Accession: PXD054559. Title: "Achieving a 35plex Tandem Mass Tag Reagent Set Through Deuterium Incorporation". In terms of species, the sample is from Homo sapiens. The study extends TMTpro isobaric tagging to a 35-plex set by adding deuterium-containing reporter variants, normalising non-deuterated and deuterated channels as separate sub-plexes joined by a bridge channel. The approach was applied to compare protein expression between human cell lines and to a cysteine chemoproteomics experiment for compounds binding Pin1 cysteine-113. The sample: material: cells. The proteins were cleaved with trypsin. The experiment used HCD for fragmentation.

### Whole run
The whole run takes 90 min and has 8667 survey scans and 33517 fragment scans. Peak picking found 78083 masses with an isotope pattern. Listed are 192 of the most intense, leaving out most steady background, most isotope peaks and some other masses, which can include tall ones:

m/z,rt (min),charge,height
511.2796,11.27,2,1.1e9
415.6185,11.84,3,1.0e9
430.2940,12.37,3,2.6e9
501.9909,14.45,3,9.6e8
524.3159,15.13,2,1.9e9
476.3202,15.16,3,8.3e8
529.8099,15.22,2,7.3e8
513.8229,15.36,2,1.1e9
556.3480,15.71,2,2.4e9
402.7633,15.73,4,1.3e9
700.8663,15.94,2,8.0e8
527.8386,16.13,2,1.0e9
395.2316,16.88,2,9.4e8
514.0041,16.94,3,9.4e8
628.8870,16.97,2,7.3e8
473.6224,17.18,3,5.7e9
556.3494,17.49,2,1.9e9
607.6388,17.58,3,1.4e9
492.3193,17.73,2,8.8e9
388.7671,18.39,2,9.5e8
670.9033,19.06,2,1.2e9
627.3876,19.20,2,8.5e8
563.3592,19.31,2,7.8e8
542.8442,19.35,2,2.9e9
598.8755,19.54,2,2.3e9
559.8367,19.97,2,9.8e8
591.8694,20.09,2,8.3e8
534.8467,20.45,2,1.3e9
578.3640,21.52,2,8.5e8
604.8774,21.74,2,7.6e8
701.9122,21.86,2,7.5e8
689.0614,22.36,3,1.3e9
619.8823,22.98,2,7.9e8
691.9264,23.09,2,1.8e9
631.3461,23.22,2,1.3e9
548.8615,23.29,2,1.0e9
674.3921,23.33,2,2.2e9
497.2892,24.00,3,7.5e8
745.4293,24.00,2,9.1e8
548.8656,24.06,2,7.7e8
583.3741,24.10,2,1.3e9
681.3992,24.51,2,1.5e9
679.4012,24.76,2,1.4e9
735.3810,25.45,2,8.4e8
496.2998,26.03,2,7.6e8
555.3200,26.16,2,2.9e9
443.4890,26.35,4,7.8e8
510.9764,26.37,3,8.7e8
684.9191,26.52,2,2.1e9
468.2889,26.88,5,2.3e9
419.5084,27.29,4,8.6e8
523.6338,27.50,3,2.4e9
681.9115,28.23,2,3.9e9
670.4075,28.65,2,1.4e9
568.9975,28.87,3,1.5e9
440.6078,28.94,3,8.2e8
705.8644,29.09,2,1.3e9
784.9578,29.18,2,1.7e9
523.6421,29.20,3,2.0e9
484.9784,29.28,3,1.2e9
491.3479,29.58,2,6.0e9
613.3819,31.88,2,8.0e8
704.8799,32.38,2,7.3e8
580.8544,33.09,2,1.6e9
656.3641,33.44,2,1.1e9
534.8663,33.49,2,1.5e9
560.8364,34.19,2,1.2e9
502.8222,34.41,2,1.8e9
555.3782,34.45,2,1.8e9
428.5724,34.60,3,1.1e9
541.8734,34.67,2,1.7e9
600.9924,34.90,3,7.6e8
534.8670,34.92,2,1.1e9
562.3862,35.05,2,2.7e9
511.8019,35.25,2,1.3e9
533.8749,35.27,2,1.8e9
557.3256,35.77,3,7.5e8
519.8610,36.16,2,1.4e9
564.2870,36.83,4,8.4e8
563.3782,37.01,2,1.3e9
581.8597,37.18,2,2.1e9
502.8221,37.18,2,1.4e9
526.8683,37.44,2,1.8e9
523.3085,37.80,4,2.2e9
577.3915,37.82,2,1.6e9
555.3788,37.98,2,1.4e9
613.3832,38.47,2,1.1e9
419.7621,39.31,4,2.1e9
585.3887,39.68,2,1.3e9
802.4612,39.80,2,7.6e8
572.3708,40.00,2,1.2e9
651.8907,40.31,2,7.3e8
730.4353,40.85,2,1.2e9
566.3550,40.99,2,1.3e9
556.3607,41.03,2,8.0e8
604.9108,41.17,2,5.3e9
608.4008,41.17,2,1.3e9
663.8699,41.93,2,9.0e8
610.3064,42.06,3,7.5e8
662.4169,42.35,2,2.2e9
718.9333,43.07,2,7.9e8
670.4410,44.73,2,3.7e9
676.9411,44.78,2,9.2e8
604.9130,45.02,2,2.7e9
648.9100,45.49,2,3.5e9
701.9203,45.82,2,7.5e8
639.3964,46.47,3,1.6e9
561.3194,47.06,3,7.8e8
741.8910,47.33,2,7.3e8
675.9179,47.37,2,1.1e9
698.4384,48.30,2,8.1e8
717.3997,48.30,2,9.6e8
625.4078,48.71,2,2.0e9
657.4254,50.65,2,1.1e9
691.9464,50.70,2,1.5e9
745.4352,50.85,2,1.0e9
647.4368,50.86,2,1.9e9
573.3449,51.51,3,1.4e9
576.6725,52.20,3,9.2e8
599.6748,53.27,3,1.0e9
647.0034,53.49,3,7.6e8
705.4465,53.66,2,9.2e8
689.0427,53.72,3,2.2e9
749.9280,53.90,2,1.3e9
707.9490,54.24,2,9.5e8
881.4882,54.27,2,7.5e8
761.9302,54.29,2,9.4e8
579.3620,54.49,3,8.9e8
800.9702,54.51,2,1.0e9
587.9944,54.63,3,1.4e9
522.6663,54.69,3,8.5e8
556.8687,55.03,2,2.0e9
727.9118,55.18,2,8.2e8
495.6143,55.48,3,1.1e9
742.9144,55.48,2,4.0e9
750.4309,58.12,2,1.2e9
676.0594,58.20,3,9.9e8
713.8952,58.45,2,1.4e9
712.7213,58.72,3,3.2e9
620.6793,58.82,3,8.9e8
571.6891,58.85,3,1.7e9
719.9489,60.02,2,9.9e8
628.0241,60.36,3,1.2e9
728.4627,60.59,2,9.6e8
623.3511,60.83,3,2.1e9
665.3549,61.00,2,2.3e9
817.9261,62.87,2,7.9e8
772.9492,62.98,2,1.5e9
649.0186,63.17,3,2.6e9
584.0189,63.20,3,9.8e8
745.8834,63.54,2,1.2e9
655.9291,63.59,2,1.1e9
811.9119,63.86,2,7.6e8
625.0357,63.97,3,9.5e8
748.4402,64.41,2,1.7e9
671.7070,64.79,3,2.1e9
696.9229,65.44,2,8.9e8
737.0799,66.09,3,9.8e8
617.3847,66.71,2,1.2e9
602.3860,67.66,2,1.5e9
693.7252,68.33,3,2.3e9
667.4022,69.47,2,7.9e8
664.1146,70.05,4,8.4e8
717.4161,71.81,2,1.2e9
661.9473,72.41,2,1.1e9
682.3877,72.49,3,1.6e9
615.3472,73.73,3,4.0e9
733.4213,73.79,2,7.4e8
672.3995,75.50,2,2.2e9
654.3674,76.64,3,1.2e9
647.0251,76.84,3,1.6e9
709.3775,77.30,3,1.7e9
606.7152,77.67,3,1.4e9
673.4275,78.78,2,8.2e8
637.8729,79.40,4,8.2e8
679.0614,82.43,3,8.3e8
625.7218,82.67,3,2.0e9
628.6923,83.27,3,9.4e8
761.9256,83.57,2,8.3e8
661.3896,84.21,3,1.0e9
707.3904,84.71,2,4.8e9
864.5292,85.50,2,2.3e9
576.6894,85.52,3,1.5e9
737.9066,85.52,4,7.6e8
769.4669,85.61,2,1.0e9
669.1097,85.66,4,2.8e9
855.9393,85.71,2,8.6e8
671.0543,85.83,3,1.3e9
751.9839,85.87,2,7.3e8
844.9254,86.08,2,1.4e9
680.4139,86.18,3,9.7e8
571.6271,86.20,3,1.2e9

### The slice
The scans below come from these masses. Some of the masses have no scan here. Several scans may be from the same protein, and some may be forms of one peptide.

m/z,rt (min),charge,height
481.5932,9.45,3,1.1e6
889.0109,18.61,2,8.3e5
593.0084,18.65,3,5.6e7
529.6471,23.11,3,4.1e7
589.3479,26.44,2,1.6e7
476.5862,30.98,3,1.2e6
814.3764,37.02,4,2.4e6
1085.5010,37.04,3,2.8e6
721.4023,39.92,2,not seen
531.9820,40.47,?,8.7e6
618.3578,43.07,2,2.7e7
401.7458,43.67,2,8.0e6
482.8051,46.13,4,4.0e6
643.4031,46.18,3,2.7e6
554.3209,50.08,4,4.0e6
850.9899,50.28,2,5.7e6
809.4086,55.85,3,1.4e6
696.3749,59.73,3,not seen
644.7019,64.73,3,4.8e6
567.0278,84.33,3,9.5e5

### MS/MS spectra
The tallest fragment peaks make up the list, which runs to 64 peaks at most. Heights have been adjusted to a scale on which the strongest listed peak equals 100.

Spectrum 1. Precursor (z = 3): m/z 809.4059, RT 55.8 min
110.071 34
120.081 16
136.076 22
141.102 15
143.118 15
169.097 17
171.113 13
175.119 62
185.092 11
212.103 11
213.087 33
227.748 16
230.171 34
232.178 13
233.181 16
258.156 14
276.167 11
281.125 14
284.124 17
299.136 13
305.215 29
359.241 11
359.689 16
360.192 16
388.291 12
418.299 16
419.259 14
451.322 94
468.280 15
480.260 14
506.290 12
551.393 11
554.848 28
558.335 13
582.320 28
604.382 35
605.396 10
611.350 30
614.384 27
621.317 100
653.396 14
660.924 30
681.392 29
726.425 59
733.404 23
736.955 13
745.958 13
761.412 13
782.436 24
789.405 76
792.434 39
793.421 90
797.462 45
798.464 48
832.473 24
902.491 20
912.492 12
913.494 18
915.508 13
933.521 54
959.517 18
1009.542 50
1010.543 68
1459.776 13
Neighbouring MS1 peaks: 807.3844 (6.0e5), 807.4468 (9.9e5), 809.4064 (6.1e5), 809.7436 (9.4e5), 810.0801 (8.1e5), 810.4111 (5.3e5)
Peptide matches:
- [TMTpro]-NSDPALGLDDDPDAPAAQLAR (0.90)
Source protein: ProSAAS (PCSK1N, Q9UHG2)
Matched peaks:
110.071 34 ?
120.081 16 ?
136.076 22 ?
141.102 15 ?
143.118 15 ?
169.097 17 ?
171.113 13 ?
175.119 62 y(1)
185.092 11 ?
212.103 11 ?
213.087 33 ?
227.748 16 ?
230.171 34 ?
232.178 13 ?
233.181 16 ?
258.156 14 ?
276.167 11 ?
281.125 14 ?
284.124 17 int. DPA
299.136 13 ?
305.215 29 intact tag
359.241 11 y(3)
359.689 16 ?
360.192 16 ?
388.291 12 ?
418.299 16 ?
419.259 14 b(1)
451.322 94 ?
468.280 15 ?
480.260 14 ?
506.290 12 b(2)
551.393 11 ?
554.848 28 ?
558.335 13 y(5)
582.320 28 ?
604.382 35 ?
605.396 10 ?
611.350 30 ?
614.384 27 ?
621.317 100 b(3)
653.396 14 ?
660.924 30 ?
681.392 29 ?
726.425 59 y(7)
733.404 23 ?
736.955 13 ?
745.958 13 ?
761.412 13 a(5)
782.436 24 ?
789.405 76 b(5)
792.434 39 ?
793.421 90 ?
797.462 45 y(8)
798.464 48 ?
832.473 24 ?
902.491 20 b(6)
912.492 12 y(9)
913.494 18 ?
915.508 13 ?
933.521 54 ?
959.517 18 b(7)
1009.542 50 y(10)
1010.543 68 ?
1459.776 13 ?

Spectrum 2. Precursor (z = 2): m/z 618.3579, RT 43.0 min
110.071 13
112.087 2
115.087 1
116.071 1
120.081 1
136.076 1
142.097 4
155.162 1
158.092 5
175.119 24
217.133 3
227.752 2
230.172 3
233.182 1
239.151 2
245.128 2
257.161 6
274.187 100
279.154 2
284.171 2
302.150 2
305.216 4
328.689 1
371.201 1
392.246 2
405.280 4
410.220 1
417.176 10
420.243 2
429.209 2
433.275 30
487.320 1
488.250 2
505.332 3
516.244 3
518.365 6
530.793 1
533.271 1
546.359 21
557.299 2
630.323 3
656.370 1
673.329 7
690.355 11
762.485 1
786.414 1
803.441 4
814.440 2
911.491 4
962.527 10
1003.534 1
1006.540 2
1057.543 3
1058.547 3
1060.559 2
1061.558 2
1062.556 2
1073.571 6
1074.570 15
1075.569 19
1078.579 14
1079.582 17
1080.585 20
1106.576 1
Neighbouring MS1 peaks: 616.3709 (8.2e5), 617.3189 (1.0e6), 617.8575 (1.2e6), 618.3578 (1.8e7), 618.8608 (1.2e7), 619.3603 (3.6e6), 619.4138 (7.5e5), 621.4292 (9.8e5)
Peptide matches:
- [TMTpro]-QIPFGDVR (0.98)
Source protein: RNA-binding protein FXR2 (FXR2, P51116)
Matched peaks:
110.071 13 ?
112.087 2 imm(R-NH3)
115.087 1 ?
116.071 1 ?
120.081 1 imm(F)
136.076 1 ?
142.097 4 ?
155.162 1 ?
158.092 5 y(1)-NH3
175.119 24 y(1)
217.133 3 int. PF-CO
227.752 2 ?
230.172 3 ?
233.182 1 ?
239.151 2 ?
245.128 2 int. PF
257.161 6 y(2)-NH3
274.187 100 y(2)
279.154 2 ?
284.171 2 ?
302.150 2 int. PFG
305.216 4 intact tag
328.689 1 ?
371.201 1 y(3)-H2O
392.246 2 ?
405.280 4 a(1)
410.220 1 ?
417.176 10 int. PFGD
420.243 2 ?
429.209 2 y(4)-NH3
433.275 30 b(1)
487.320 1 ?
488.250 2 ?
505.332 3 ?
516.244 3 int. PFGDV
518.365 6 a(2)
530.793 1 ?
533.271 1 ?
546.359 21 b(2)
557.299 2 ?
630.323 3 ?
656.370 1 ?
673.329 7 y(6)-NH3
690.355 11 y(6)
762.485 1 ?
786.414 1 y(7)-NH3
803.441 4 y(7)
814.440 2 ?
911.491 4 ?
962.527 10 b(6)
1003.534 1 ?
1006.540 2 ?
1057.543 3 ?
1058.547 3 ?
1060.559 2 ?
1061.558 2 ?
1062.556 2 ?
1073.571 6 ?
1074.570 15 ?
1075.569 19 ?
1078.579 14 ?
1079.582 17 ?
1080.585 20 ?
1106.576 1 ?

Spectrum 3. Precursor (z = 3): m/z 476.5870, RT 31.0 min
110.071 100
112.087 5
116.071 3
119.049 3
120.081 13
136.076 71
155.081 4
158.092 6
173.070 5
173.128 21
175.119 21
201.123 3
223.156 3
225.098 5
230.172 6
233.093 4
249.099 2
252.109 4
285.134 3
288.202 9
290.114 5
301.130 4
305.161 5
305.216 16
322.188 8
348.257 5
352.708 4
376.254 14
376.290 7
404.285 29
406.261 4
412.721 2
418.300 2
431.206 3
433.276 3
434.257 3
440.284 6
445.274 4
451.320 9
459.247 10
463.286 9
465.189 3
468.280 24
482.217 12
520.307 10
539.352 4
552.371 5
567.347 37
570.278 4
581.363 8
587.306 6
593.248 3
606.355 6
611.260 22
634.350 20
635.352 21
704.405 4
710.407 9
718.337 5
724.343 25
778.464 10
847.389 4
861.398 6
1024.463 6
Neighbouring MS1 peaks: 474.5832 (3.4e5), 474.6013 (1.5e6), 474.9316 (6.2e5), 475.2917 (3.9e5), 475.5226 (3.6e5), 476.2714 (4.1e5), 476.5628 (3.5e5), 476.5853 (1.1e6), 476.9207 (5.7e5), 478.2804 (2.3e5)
Peptide matches:
- [TMTpro]-VYHIEC[Carbamidomethyl]FR (0.99)
Source protein: Insulin gene enhancer protein ISL-1 (ISL1, P61371) (or a close relative)
Matched peaks:
110.071 100 imm(H)
112.087 5 imm(R-NH3)
116.071 3 ?
119.049 3 ?
120.081 13 imm(F)
136.076 71 imm(Y)
155.081 4 ?
158.092 6 y(1)-NH3
173.070 5 ?
173.128 21 ?
175.119 21 y(1)
201.123 3 ?
223.156 3 ?
225.098 5 ?
230.172 6 ?
233.093 4 ?
249.099 2 ?
252.109 4 ?
285.134 3 ?
288.202 9 ?
290.114 5 ?
301.130 4 int. YH
305.161 5 y(2)-NH3
305.216 16 intact tag
322.188 8 y(2)
348.257 5 ?
352.708 4 b(3)++
376.254 14 ?
376.290 7 a(1)
404.285 29 b(1)
406.261 4 ?
412.721 2 ?
418.300 2 ?
431.206 3 y(6)++
433.276 3 ?
434.257 3 ?
440.284 6 ?
445.274 4 ?
451.320 9 ?
459.247 10 ?
463.286 9 ?
465.189 3 y(3)-NH3
468.280 24 ?
482.217 12 y(3)
520.307 10 ?
539.352 4 a(2)
552.371 5 ?
567.347 37 b(2)
570.278 4 ?
581.363 8 ?
587.306 6 ?
593.248 3 y(4)-H2O
606.355 6 ?
611.260 22 y(4)
634.350 20 ?
635.352 21 ?
704.405 4 b(3)
710.407 9 ?
718.337 5 ?
724.343 25 y(5)
778.464 10 ?
847.389 4 ?
861.398 6 y(6)
1024.463 6 y(7)

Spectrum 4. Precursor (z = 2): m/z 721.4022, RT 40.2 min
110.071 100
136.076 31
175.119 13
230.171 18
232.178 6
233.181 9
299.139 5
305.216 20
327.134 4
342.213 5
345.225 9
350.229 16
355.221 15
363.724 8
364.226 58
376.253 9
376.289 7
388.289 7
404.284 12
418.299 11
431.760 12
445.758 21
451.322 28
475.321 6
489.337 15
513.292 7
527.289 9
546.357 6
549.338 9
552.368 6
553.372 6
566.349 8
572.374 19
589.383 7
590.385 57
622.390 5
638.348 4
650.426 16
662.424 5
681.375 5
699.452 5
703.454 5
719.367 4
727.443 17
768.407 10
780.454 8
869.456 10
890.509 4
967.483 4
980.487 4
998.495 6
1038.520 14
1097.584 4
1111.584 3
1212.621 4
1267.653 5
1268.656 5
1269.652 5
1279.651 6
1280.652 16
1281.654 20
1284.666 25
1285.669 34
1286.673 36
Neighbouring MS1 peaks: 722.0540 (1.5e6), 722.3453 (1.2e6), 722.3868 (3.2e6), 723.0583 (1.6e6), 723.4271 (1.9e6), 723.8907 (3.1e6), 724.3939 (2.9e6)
Peptide matches:
- [TMTpro]-VAFTGSTEIGR (0.90)
Source protein: Aldehyde dehydrogenase, mitochondrial (ALDH2, P05091)
Matched peaks:
110.071 100 ?
136.076 31 ?
175.119 13 y(1)
230.171 18 ?
232.178 6 ?
233.181 9 ?
299.139 5 ?
305.216 20 intact tag
327.134 4 ?
342.213 5 ?
345.225 9 y(3)
350.229 16 ?
355.221 15 ?
363.724 8 ?
364.226 58 ?
376.253 9 ?
376.289 7 a(1)
388.289 7 ?
404.284 12 b(1)
418.299 11 ?
431.760 12 ?
445.758 21 ?
451.322 28 ?
475.321 6 b(2)
489.337 15 ?
513.292 7 ?
527.289 9 ?
546.357 6 ?
549.338 9 ?
552.368 6 ?
553.372 6 ?
566.349 8 ?
572.374 19 ?
589.383 7 ?
590.385 57 ?
622.390 5 b(3)
638.348 4 ?
650.426 16 ?
662.424 5 ?
681.375 5 ?
699.452 5 ?
703.454 5 ?
719.367 4 y(7)
727.443 17 ?
768.407 10 ?
780.454 8 b(5)
869.456 10 ?
890.509 4 ?
967.483 4 y(9)
980.487 4 ?
998.495 6 ?
1038.520 14 y(10)
1097.584 4 b(8)
1111.584 3 ?
1212.621 4 ?
1267.653 5 ?
1268.656 5 ?
1269.652 5 ?
1279.651 6 ?
1280.652 16 ?
1281.654 20 ?
1284.666 25 ?
1285.669 34 ?
1286.673 36 ?
Likely also present: [TMTpro]-AITHYYIETSDDK[TMTpro] (3+, m/z 722.05): y(1) at 451.322, b(2) at 489.337, y(2) at 566.349, b(3) at 590.385, y(3) at 681.375, b(4) at 727.443, y(4) at 768.407, y(5) at 869.456, b(5) at 890.509, y(6) at 998.495, y(7) at 1111.584

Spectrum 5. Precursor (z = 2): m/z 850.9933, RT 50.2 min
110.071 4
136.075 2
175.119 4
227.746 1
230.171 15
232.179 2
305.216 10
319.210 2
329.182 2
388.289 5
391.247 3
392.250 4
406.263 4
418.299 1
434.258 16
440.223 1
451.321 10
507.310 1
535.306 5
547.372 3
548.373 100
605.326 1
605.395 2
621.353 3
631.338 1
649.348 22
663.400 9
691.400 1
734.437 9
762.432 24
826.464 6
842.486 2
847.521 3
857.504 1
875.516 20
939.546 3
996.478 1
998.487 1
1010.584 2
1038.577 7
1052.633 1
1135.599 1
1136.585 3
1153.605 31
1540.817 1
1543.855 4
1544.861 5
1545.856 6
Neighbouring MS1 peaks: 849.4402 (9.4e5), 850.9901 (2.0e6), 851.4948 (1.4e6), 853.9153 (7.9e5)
Peptide matches:
- [TMTpro]-ETNLLYDPK[TMTpro] (0.99)
Source protein: Glutamyl aminopeptidase (ENPEP, Q07075)
Matched peaks:
110.071 4 ?
136.075 2 imm(Y)
175.119 4 ?
227.746 1 ?
230.171 15 ?
232.179 2 ?
305.216 10 intact tag
319.210 2 ?
329.182 2 int. TNL
388.289 5 ?
391.247 3 ?
392.250 4 ?
406.263 4 a(1)
418.299 1 ?
434.258 16 b(1)
440.223 1 ?
451.321 10 y(1)
507.310 1 a(2)
535.306 5 b(2)
547.372 3 ?
548.373 100 y(2)
605.326 1 ?
605.395 2 ?
621.353 3 a(3)
631.338 1 b(3)-H2O
649.348 22 b(3)
663.400 9 y(3)
691.400 1 ?
734.437 9 a(4)
762.432 24 b(4)
826.464 6 y(4)
842.486 2 ?
847.521 3 a(5)
857.504 1 b(5)-H2O
875.516 20 b(5)
939.546 3 y(5)
996.478 1 ?
998.487 1 ?
1010.584 2 a(6)
1038.577 7 b(6)
1052.633 1 y(6)
1135.599 1 b(7)-H2O
1136.585 3 b(7)-NH3
1153.605 31 b(7)
1540.817 1 ?
1543.855 4 ?
1544.861 5 ?
1545.856 6 ?

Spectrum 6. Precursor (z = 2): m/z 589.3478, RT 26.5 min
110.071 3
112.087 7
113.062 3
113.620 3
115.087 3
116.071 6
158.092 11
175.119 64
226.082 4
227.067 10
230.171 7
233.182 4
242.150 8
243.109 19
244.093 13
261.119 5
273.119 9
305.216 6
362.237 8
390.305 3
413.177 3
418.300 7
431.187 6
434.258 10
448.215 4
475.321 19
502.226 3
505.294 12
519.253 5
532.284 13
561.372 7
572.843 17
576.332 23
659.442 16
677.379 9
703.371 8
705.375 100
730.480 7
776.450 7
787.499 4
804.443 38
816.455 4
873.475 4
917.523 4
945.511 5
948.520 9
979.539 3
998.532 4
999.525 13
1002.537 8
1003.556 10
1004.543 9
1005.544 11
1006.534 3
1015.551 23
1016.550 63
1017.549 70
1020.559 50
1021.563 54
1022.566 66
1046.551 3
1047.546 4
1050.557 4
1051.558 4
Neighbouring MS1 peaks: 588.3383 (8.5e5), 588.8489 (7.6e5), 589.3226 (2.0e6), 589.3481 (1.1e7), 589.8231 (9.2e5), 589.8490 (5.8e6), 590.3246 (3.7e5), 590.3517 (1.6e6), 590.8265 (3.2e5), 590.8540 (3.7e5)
Peptide matches:
- [TMTpro]-GLLAAGTDR (0.99)
Source protein: Intraflagellar transport protein 140 homolog (IFT140, Q96RY7)
Matched peaks:
110.071 3 ?
112.087 7 imm(R-NH3)
113.062 3 ?
113.620 3 ?
115.087 3 ?
116.071 6 ?
158.092 11 y(1)-NH3
175.119 64 y(1)
226.082 4 ?
227.067 10 ?
230.171 7 ?
233.182 4 ?
242.150 8 ?
243.109 19 ?
244.093 13 ?
261.119 5 ?
273.119 9 y(2)-NH3
305.216 6 intact tag
362.237 8 b(1)
390.305 3 ?
413.177 3 ?
418.300 7 ?
431.187 6 y(4)-NH3
434.258 10 ?
448.215 4 y(4)
475.321 19 b(2)
502.226 3 y(5)-NH3
505.294 12 ?
519.253 5 y(5)
532.284 13 ?
561.372 7 ?
572.843 17 ?
576.332 23 ?
659.442 16 b(4)
677.379 9 ?
703.371 8 y(7)
705.375 100 ?
730.480 7 b(5)
776.450 7 ?
787.499 4 b(6)
804.443 38 ?
816.455 4 y(8)
873.475 4 ?
917.523 4 ?
945.511 5 ?
948.520 9 ?
979.539 3 ?
998.532 4 ?
999.525 13 ?
1002.537 8 ?
1003.556 10 ?
1004.543 9 ?
1005.544 11 ?
1006.534 3 ?
1015.551 23 ?
1016.550 63 ?
1017.549 70 ?
1020.559 50 ?
1021.563 54 ?
1022.566 66 ?
1046.551 3 ?
1047.546 4 ?
1050.557 4 ?
1051.558 4 ?

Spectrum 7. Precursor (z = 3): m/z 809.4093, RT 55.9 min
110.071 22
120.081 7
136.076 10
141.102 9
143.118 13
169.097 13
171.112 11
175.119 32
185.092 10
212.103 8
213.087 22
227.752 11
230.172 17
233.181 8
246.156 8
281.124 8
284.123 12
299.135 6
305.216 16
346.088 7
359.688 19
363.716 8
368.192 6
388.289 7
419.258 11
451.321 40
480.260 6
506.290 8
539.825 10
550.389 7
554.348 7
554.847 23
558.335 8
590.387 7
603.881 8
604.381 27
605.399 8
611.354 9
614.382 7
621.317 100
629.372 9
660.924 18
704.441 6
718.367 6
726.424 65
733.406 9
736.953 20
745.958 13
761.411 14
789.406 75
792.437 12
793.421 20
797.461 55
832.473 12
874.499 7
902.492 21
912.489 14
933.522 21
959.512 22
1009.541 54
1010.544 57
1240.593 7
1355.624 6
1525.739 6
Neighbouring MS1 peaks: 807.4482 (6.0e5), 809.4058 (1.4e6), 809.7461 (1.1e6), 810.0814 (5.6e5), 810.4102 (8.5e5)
The same precursor as scan 1 and at about the same time. The peaks in common include scan 1's b(6), b(7), y(1), y(5), y(7), y(8), y(9) and y(10).
Peptide matches:
- [TMTpro]-NSDPALGLDDDPDAPAAQLAR (0.99)
Source protein: ProSAAS (PCSK1N, Q9UHG2)
Matched peaks:
110.071 22 ?
120.081 7 ?
136.076 10 ?
141.102 9 int. PA-CO
143.118 13 int. LG-CO
169.097 13 int. PA
171.112 11 int. LG
175.119 32 y(1)
185.092 10 int. DP-CO
212.103 8 ?
213.087 22 int. DP
227.752 11 ?
230.172 17 ?
233.181 8 ?
246.156 8 y(2)
281.124 8 ?
284.123 12 int. DPA
299.135 6 ?
305.216 16 intact tag
346.088 7 int. DDD
359.688 19 ?
363.716 8 y(7)++
368.192 6 int. PAAQ
388.289 7 ?
419.258 11 b(1)
451.321 40 ?
480.260 6 ?
506.290 8 b(2)
539.825 10 ?
550.389 7 ?
554.348 7 ?
554.847 23 ?
558.335 8 y(5)
590.387 7 ?
603.881 8 ?
604.381 27 ?
605.399 8 ?
611.354 9 ?
614.382 7 ?
621.317 100 b(3)
629.372 9 y(6)
660.924 18 ?
704.441 6 ?
718.367 6 b(4)
726.424 65 y(7)
733.406 9 ?
736.953 20 ?
745.958 13 ?
761.411 14 a(5)
789.406 75 b(5)
792.437 12 ?
793.421 20 ?
797.461 55 y(8)
832.473 12 ?
874.499 7 a(6)
902.492 21 b(6)
912.489 14 y(9)
933.522 21 ?
959.512 22 b(7)
1009.541 54 y(10)
1010.544 57 y(10) isotope
1240.593 7 ?
1355.624 6 ?
1525.739 6 ?

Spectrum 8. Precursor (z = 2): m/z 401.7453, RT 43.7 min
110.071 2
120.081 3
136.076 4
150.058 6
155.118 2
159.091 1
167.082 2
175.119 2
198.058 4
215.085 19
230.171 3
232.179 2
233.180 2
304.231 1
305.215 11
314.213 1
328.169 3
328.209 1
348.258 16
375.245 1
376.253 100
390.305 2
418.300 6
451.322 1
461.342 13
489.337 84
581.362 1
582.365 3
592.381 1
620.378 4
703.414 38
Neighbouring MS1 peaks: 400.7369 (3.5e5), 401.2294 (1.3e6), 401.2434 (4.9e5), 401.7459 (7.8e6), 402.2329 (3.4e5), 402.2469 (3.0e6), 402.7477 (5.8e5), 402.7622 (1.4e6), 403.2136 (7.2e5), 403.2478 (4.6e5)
Peptide matches: none found

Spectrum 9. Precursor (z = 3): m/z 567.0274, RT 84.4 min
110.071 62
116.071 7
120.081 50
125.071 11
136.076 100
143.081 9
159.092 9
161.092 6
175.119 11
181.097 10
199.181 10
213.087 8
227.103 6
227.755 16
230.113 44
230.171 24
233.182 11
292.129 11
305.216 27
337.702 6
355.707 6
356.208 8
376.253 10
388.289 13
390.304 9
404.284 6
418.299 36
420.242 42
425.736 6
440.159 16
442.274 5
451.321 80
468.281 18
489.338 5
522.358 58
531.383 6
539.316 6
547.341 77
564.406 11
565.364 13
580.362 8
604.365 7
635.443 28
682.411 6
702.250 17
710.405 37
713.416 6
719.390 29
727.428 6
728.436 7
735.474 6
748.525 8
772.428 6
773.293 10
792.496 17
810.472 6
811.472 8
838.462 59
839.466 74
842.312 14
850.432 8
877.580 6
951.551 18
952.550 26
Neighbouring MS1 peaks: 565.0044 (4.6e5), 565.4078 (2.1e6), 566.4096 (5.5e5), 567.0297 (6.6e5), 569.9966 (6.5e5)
Peptide matches:
- [TMTpro]-LEYQLLLAK[TMTpro] (0.99)
Source protein: BBSome complex member BBS7 (BBS7, Q8IWZ6)
Matched peaks:
110.071 62 ?
116.071 7 ?
120.081 50 ?
125.071 11 ?
136.076 100 imm(Y)
143.081 9 ?
159.092 9 ?
161.092 6 ?
175.119 11 ?
181.097 10 ?
199.181 10 ?
213.087 8 ?
227.103 6 ?
227.755 16 ?
230.113 44 ?
230.171 24 ?
233.182 11 ?
292.129 11 int. YQ
305.216 27 intact tag
337.702 6 ?
355.707 6 ?
356.208 8 ?
376.253 10 ?
388.289 13 ?
390.304 9 a(1)
404.284 6 ?
418.299 36 b(1)
420.242 42 ?
425.736 6 ?
440.159 16 ?
442.274 5 ?
451.321 80 y(1)
468.281 18 ?
489.338 5 ?
522.358 58 y(2)
531.383 6 ?
539.316 6 ?
547.341 77 b(2)
564.406 11 ?
565.364 13 ?
580.362 8 ?
604.365 7 ?
635.443 28 y(3)
682.411 6 a(3)
702.250 17 ?
710.405 37 b(3)
713.416 6 ?
719.390 29 ?
727.428 6 ?
728.436 7 ?
735.474 6 ?
748.525 8 y(4)
772.428 6 ?
773.293 10 ?
792.496 17 ?
810.472 6 a(4)
811.472 8 ?
838.462 59 b(4)
839.466 74 ?
842.312 14 ?
850.432 8 ?
877.580 6 ?
951.551 18 b(5)
952.550 26 ?

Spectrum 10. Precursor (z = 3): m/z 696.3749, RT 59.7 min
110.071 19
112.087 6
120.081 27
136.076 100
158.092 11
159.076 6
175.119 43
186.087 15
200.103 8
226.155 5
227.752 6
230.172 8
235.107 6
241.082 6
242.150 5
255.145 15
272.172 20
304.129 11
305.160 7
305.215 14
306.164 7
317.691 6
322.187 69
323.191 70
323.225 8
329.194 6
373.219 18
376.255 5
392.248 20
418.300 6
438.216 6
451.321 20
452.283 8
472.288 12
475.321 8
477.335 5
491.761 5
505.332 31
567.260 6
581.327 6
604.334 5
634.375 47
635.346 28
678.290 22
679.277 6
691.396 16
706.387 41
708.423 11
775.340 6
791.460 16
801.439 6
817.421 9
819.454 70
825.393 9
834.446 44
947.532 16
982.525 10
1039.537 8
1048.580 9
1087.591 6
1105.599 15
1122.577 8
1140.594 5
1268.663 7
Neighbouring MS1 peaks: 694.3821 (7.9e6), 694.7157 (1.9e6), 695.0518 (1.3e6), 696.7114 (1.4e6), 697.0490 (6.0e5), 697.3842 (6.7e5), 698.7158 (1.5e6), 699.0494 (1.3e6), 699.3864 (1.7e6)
Peptide matches:
- [TMTpro]-SIEGQYGTLQAYVTPR (0.99)
Source protein: BBSome complex member BBS7 (BBS7, Q8IWZ6)
Matched peaks:
110.071 19 ?
112.087 6 imm(R-NH3)
120.081 27 ?
136.076 100 imm(Y)
158.092 11 y(1)-NH3
159.076 6 int. GT
175.119 43 y(1)
186.087 15 int. GQ
200.103 8 int. QA
226.155 5 ?
227.752 6 ?
230.172 8 ?
235.107 6 int. AY
241.082 6 ?
242.150 5 int. LQ
255.145 15 y(2)-NH3
272.172 20 y(2)
304.129 11 ?
305.160 7 ?
305.215 14 intact tag
306.164 7 ?
317.691 6 ?
322.187 69 ?
323.191 70 ?
323.225 8 ?
329.194 6 ?
373.219 18 y(3)
376.255 5 ?
392.248 20 b(1)
418.300 6 ?
438.216 6 ?
451.321 20 ?
452.283 8 ?
472.288 12 y(4)
475.321 8 ?
477.335 5 a(2)
491.761 5 ?
505.332 31 b(2)
567.260 6 ?
581.327 6 ?
604.334 5 ?
634.375 47 b(3)
635.346 28 y(5)
678.290 22 ?
679.277 6 ?
691.396 16 b(4)
706.387 41 y(6)
708.423 11 ?
775.340 6 ?
791.460 16 a(5)
801.439 6 b(5)-H2O
817.421 9 y(7)-NH3
819.454 70 b(5)
825.393 9 ?
834.446 44 y(7)
947.532 16 y(8)
982.525 10 b(6)
1039.537 8 b(7)
1048.580 9 y(9)
1087.591 6 y(10)-H2O
1105.599 15 y(10)
1122.577 8 b(8)-H2O
1140.594 5 b(8)
1268.663 7 y(11)

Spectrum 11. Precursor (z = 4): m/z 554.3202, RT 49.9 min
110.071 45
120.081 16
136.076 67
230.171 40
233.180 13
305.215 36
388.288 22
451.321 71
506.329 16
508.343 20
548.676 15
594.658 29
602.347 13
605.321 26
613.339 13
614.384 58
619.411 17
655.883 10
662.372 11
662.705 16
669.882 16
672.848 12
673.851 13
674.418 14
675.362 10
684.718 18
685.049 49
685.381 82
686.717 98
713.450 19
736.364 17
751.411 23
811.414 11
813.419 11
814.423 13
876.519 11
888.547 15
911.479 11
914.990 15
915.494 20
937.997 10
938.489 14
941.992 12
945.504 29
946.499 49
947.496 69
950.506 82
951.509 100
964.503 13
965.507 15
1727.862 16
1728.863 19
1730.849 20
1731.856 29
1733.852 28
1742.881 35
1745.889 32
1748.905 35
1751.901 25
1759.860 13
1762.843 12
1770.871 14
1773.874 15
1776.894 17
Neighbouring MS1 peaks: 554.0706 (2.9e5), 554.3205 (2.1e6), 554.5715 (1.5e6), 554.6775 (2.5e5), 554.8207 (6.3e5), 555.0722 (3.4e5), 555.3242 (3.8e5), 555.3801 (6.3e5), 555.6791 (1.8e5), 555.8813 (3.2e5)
Peptide matches:
- [TMTpro]-K[TMTpro]ESYSIYVYK[TMTpro] + a sodium ion in place of a proton (+21.982 Da) (site open) (0.90)
Source protein: Histone H2B type 3-B (H2BC26, Q8N257) (or a close relative)
Matched peaks:
110.071 45 ?
120.081 16 ?
136.076 67 imm(Y)
230.171 40 ?
233.180 13 ?
305.215 36 intact tag
388.288 22 ?
451.321 71 y(1)
506.329 16 ?
508.343 20 ?
548.676 15 ?
594.658 29 ?
602.347 13 ?
605.321 26 ?
613.339 13 b(5)++
614.384 58 y(2)
619.411 17 ?
655.883 10 ?
662.372 11 ?
662.705 16 ?
669.882 16 b(6)++
672.848 12 ?
673.851 13 ?
674.418 14 ?
675.362 10 ?
684.718 18 ?
685.049 49 ?
685.381 82 ?
686.717 98 ?
713.450 19 y(3)
736.364 17 ?
751.411 23 b(7)++
811.414 11 ?
813.419 11 ?
814.423 13 ?
876.519 11 y(4)
888.547 15 b(2)
911.479 11 ?
914.990 15 ?
915.494 20 ?
937.997 10 ?
938.489 14 ?
941.992 12 ?
945.504 29 ?
946.499 49 ?
947.496 69 ?
950.506 82 ?
951.509 100 ?
964.503 13 ?
965.507 15 ?
1727.862 16 ?
1728.863 19 ?
1730.849 20 ?
1731.856 29 ?
1733.852 28 ?
1742.881 35 ?
1745.889 32 ?
1748.905 35 ?
1751.901 25 ?
1759.860 13 ?
1762.843 12 ?
1770.871 14 ?
1773.874 15 ?
1776.894 17 ?

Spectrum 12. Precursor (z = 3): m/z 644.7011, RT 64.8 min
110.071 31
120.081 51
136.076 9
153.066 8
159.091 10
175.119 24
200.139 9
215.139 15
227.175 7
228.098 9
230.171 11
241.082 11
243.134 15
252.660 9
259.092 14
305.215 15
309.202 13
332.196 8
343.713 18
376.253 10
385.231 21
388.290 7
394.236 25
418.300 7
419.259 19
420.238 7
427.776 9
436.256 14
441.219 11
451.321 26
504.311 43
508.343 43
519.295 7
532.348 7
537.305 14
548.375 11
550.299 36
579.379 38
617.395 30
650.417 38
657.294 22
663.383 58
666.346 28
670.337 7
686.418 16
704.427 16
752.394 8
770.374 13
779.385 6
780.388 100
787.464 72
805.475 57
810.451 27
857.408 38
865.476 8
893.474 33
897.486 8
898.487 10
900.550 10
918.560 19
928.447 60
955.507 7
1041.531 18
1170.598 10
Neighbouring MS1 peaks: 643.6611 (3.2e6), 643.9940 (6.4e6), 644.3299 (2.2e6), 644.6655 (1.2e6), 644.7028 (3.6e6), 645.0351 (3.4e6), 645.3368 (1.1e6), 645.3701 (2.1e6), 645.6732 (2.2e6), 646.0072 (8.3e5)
Peptide matches:
- [TMTpro]-NMLFSGTNIAAGK[TMTpro] (0.99)
Source protein: Sarcoplasmic/endoplasmic reticulum calcium ATPase 2 (ATP2A2, P16615) (or a close relative)
Matched peaks:
110.071 31 ?
120.081 51 imm(F)
136.076 9 ?
153.066 8 ?
159.091 10 ?
175.119 24 ?
200.139 9 ?
215.139 15 ?
227.175 7 ?
228.098 9 ?
230.171 11 ?
241.082 11 ?
243.134 15 ?
252.660 9 ?
259.092 14 ?
305.215 15 intact tag
309.202 13 ?
332.196 8 ?
343.713 18 ?
376.253 10 ?
385.231 21 ?
388.290 7 ?
394.236 25 ?
418.300 7 ?
419.259 19 b(1)
420.238 7 ?
427.776 9 ?
436.256 14 ?
441.219 11 ?
451.321 26 y(1)
504.311 43 ?
508.343 43 y(2)
519.295 7 ?
532.348 7 ?
537.305 14 ?
548.375 11 ?
550.299 36 b(2)
579.379 38 y(3)
617.395 30 ?
650.417 38 y(4)
657.294 22 ?
663.383 58 b(3)
666.346 28 ?
670.337 7 ?
686.418 16 ?
704.427 16 ?
752.394 8 ?
770.374 13 ?
779.385 6 ?
780.388 100 ?
787.464 72 ?
805.475 57 ?
810.451 27 b(4)
857.408 38 ?
865.476 8 ?
893.474 33 ?
897.486 8 b(5)
898.487 10 ?
900.550 10 ?
918.560 19 ?
928.447 60 ?
955.507 7 ?
1041.531 18 ?
1170.598 10 ?

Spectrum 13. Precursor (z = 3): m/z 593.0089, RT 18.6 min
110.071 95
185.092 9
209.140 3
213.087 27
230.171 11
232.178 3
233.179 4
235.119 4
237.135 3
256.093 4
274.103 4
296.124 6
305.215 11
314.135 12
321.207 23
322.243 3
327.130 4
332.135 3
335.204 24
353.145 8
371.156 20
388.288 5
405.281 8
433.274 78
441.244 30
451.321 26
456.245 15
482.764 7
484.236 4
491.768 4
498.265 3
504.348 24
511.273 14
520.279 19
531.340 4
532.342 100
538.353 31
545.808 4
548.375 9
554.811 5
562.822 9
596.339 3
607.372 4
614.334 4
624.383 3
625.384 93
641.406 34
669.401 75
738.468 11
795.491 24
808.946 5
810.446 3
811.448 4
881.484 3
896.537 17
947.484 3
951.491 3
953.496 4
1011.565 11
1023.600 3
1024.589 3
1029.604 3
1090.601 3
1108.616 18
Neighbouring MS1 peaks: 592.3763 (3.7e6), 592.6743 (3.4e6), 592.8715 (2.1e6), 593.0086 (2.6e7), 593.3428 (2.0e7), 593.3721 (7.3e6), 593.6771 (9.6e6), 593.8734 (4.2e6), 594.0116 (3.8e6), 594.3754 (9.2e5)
Peptide matches:
- [TMTpro]-QVHPDTGISSK[TMTpro] (0.99)
Source protein: Histone H2B type 3-B (H2BC26, Q8N257) (or a close relative)
Matched peaks:
110.071 95 imm(H)
185.092 9 int. PD-CO
209.140 3 int. VH-CO
213.087 27 int. PD
230.171 11 ?
232.178 3 ?
233.179 4 ?
235.119 4 int. HP
237.135 3 int. VH
256.093 4 int. DTG-H2O
274.103 4 int. DTG
296.124 6 int. PDT-H2O
305.215 11 intact tag
314.135 12 int. PDT
321.207 23 ?
322.243 3 ?
327.130 4 ?
332.135 3 ?
335.204 24 b(3)++
353.145 8 ?
371.156 20 int. PDTG
388.288 5 ?
405.281 8 a(1)
433.274 78 b(1)
441.244 30 b(5)++
451.321 26 y(1)
456.245 15 ?
482.764 7 b(6)-H2O++
484.236 4 ?
491.768 4 b(6)++
498.265 3 ?
504.348 24 a(2)
511.273 14 b(7)-H2O++
520.279 19 b(7)++
531.340 4 ?
532.342 100 b(2)
538.353 31 y(2)
545.808 4 y(8)-H2O++
548.375 9 ?
554.811 5 y(8)++
562.822 9 ?
596.339 3 ?
607.372 4 y(3)-H2O
614.334 4 y(9)-H2O++
624.383 3 ?
625.384 93 y(3)
641.406 34 a(3)
669.401 75 b(3)
738.468 11 y(4)
795.491 24 y(5)
808.946 5 ?
810.446 3 ?
811.448 4 ?
881.484 3 b(5)
896.537 17 y(6)
947.484 3 ?
951.491 3 ?
953.496 4 ?
1011.565 11 y(7)
1023.600 3 ?
1024.589 3 ?
1029.604 3 ?
1090.601 3 y(8)-H2O
1108.616 18 y(8)

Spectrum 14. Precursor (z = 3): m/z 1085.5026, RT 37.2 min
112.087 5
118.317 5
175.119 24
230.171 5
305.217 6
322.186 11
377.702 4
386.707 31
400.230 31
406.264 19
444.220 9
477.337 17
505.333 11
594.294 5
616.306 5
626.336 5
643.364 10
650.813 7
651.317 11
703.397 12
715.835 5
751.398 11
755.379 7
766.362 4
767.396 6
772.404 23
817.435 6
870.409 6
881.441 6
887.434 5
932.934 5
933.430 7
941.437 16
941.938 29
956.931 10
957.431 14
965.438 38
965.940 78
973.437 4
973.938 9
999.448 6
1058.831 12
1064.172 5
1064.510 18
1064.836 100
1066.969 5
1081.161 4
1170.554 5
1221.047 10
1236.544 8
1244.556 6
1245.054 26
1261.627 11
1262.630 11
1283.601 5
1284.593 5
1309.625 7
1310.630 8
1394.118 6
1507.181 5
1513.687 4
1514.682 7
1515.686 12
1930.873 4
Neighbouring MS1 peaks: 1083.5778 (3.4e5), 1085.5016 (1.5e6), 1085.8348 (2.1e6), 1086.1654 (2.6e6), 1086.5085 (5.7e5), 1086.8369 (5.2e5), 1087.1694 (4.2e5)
Peptide matches:
- [TMTpro]-TVM[Oxidation]DGGLESDGPNMTENGLEDESRPQR (0.90)
Source protein: RNA-binding protein FXR2 (FXR2, P51116)
Matched peaks:
112.087 5 imm(R-NH3)
118.317 5 ?
175.119 24 y(1)
230.171 5 ?
305.217 6 intact tag
322.186 11 y(5)++
377.702 4 y(6)-H2O++
386.707 31 y(6)++
400.230 31 y(3)
406.264 19 b(1)
444.220 9 y(7)++
477.337 17 a(2)
505.333 11 b(2)
594.294 5 ?
616.306 5 ?
626.336 5 y(5)-NH3
643.364 10 y(5)
650.813 7 y(11)++
651.317 11 y(11)++ isotope
703.397 12 b(4)-CH4SO
715.835 5 ?
751.398 11 ?
755.379 7 y(6)-NH3
766.362 4 ?
767.396 6 b(4)
772.404 23 y(6)
817.435 6 b(6)-CH4SO
870.409 6 y(7)-NH3
881.441 6 b(6)
887.434 5 y(7)
932.934 5 ?
933.430 7 ?
941.437 16 ?
941.938 29 ?
956.931 10 y(17)-NH3++
957.431 14 y(17)-NH3++ isotope
965.438 38 y(17)++
965.940 78 y(17)++ isotope
973.437 4 ?
973.938 9 ?
999.448 6 y(8)-NH3
1058.831 12 ?
1064.172 5 precursor-CH4SO+++
1064.510 18 ?
1064.836 100 ?
1066.969 5 ?
1081.161 4 ?
1170.554 5 ?
1221.047 10 ?
1236.544 8 ?
1244.556 6 y(23)++
1245.054 26 ?
1261.627 11 b(10)-CH4SO
1262.630 11 b(10)-CH4SO isotope
1283.601 5 y(11)-NH3
1284.593 5 y(11)-NH3 isotope
1309.625 7 ?
1310.630 8 ?
1394.118 6 ?
1507.181 5 ?
1513.687 4 y(13)-NH3
1514.682 7 y(13)-NH3 isotope
1515.686 12 y(13)-NH3 2nd isotope
1930.873 4 ?

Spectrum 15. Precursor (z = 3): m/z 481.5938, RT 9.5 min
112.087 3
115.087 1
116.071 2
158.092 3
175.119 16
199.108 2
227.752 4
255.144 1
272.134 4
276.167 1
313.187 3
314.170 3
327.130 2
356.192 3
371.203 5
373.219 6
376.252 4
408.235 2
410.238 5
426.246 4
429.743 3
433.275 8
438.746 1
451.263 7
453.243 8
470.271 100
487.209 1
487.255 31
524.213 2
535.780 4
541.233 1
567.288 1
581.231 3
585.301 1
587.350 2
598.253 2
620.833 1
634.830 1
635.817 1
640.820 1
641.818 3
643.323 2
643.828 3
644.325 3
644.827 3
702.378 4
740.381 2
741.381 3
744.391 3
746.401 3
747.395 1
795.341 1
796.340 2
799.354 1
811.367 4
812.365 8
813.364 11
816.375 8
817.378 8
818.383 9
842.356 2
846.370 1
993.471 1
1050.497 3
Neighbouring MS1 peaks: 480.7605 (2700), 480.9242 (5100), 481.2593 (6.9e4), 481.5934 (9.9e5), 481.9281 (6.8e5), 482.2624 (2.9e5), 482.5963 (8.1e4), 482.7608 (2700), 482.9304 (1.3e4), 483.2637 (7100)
Peptide matches:
- [TMTpro]-AGPGDRDPPTR (0.99)
Source protein: RNA-binding protein FXR2 (FXR2, P51116)
Matched peaks:
112.087 3 imm(R-NH3)
115.087 1 ?
116.071 2 ?
158.092 3 y(1)-NH3
175.119 16 y(1)
199.108 2 int. PT
227.752 4 ?
255.144 1 ?
272.134 4 int. DR
276.167 1 y(2)
313.187 3 ?
314.170 3 ?
327.130 2 int. GPGD
356.192 3 y(3)-NH3
371.203 5 y(6)++
373.219 6 y(3)
376.252 4 b(1)
408.235 2 ?
410.238 5 ?
426.246 4 ?
429.743 3 b(6)++
433.275 8 b(2)
438.746 1 ?
451.263 7 ?
453.243 8 y(4)-NH3
470.271 100 y(4)
487.209 1 ?
487.255 31 b(7)++
524.213 2 ?
535.780 4 b(8)++
541.233 1 int. PGDRD
567.288 1 y(5)-H2O
581.231 3 ?
585.301 1 y(5)
587.350 2 b(4)
598.253 2 ?
620.833 1 ?
634.830 1 b(10)++
635.817 1 ?
640.820 1 ?
641.818 3 ?
643.323 2 ?
643.828 3 ?
644.325 3 ?
644.827 3 ?
702.378 4 b(5)
740.381 2 ?
741.381 3 ?
744.391 3 ?
746.401 3 ?
747.395 1 ?
795.341 1 ?
796.340 2 ?
799.354 1 ?
811.367 4 ?
812.365 8 ?
813.364 11 ?
816.375 8 ?
817.378 8 ?
818.383 9 ?
842.356 2 ?
846.370 1 ?
993.471 1 y(9)-NH3
1050.497 3 y(10)-NH3

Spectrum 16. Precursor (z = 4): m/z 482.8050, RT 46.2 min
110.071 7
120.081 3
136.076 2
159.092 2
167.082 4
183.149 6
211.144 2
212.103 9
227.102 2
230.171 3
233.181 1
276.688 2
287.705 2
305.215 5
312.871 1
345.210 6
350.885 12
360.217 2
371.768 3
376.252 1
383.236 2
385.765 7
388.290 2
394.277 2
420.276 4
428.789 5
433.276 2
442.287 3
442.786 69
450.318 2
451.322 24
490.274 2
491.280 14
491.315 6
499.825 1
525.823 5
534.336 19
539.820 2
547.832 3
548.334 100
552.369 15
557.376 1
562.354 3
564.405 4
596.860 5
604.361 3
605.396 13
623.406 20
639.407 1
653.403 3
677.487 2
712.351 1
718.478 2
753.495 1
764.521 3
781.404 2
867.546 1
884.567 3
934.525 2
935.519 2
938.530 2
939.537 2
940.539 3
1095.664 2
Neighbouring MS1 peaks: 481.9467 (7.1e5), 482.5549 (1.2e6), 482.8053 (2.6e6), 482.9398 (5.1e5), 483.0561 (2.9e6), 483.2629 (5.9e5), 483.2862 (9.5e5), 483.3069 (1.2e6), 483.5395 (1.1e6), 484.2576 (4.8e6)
Peptide matches:
- [TMTpro]-LRPVNPNPLATK[TMTpro] (0.99)
Source protein: RNA-binding protein FXR2 (FXR2, P51116)
Matched peaks:
110.071 7 ?
120.081 3 ?
136.076 2 ?
159.092 2 ?
167.082 4 ?
183.149 6 int. PL-CO
211.144 2 int. PL
212.103 9 int. NP
227.102 2 ?
230.171 3 ?
233.181 1 ?
276.688 2 y(2)++
287.705 2 b(2)++
305.215 5 intact tag
312.871 1 ?
345.210 6 ?
350.885 12 ?
360.217 2 ?
371.768 3 ?
376.252 1 ?
383.236 2 ?
385.765 7 b(4)++
388.290 2 ?
394.277 2 ?
420.276 4 ?
428.789 5 ?
433.276 2 ?
442.287 3 ?
442.786 69 b(5)++
450.318 2 ?
451.322 24 y(1)
490.274 2 ?
491.280 14 ?
491.315 6 b(6)++
499.825 1 ?
525.823 5 ?
534.336 19 ?
539.820 2 b(7)-NH3++
547.832 3 ?
548.334 100 b(7)++
552.369 15 y(2)
557.376 1 b(2)-NH3
562.354 3 ?
564.405 4 ?
596.860 5 b(8)++
604.361 3 ?
605.396 13 y(3)-H2O
623.406 20 y(3)
639.407 1 ?
653.403 3 b(9)++
677.487 2 ?
712.351 1 ?
718.478 2 y(4)-H2O
753.495 1 b(4)-NH3
764.521 3 ?
781.404 2 ?
867.546 1 b(5)-NH3
884.567 3 b(5)
934.525 2 ?
935.519 2 ?
938.530 2 ?
939.537 2 ?
940.539 3 ?
1095.664 2 b(7)

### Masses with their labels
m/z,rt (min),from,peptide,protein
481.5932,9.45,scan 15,[TMTpro]-AGPGDRDPPTR,FXR2
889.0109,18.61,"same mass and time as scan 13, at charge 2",[TMTpro]-QVHPDTGISSK[TMTpro],H2BC26 (or a close relative)
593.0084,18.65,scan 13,[TMTpro]-QVHPDTGISSK[TMTpro],H2BC26 (or a close relative)
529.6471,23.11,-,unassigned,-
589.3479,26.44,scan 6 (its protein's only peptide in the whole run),[TMTpro]-GLLAAGTDR,IFT140 (rests on one peptide)
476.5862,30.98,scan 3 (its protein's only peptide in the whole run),[TMTpro]-VYHIEC[Carbamidomethyl]FR,ISL1 (or a close relative) (rests on one peptide)
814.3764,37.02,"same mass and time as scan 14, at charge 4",[TMTpro]-TVM[Oxidation]DGGLESDGPNMTENGLEDESRPQR,FXR2
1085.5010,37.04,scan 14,[TMTpro]-TVM[Oxidation]DGGLESDGPNMTENGLEDESRPQR,FXR2
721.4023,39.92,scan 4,[TMTpro]-VAFTGSTEIGR,ALDH2
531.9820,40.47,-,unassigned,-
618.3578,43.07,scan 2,[TMTpro]-QIPFGDVR,FXR2
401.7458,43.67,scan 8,unassigned,-
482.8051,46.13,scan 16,[TMTpro]-LRPVNPNPLATK[TMTpro],FXR2
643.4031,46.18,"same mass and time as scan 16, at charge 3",[TMTpro]-LRPVNPNPLATK[TMTpro],FXR2
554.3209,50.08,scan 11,[TMTpro]-K[TMTpro]ESYSIYVYK[TMTpro] with a sodium ion in place of a proton (+21.982 Da) (unlocalised),H2BC26 (or a close relative)
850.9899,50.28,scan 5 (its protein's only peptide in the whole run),[TMTpro]-ETNLLYDPK[TMTpro],ENPEP (rests on one peptide)
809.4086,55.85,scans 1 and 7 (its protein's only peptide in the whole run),[TMTpro]-NSDPALGLDDDPDAPAAQLAR,PCSK1N (rests on one peptide)
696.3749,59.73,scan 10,[TMTpro]-SIEGQYGTLQAYVTPR,BBS7
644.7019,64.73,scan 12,[TMTpro]-NMLFSGTNIAAGK[TMTpro],ATP2A2 (or a close relative)
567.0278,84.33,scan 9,[TMTpro]-LEYQLLLAK[TMTpro],BBS7

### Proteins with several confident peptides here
- Scans 2, 14, 15 and 16: 4 peptides of RNA-binding protein FXR2 (FXR2, P51116). These scans cover residues 51-58, 122-133, 466-476 and 558-584 of its 673 residues.
- Scans 9 and 10: 2 peptides of BBSome complex member BBS7 (BBS7, Q8IWZ6). These scans cover residues 460-475 and 613-621 of its 715 residues.
- Scans 11 and 13: 2 peptides of Histone H2B type 3-B (H2BC26, Q8N257). These scans cover residues 35-44 and 48-58 of its 126 residues. Each could also come from a close relative.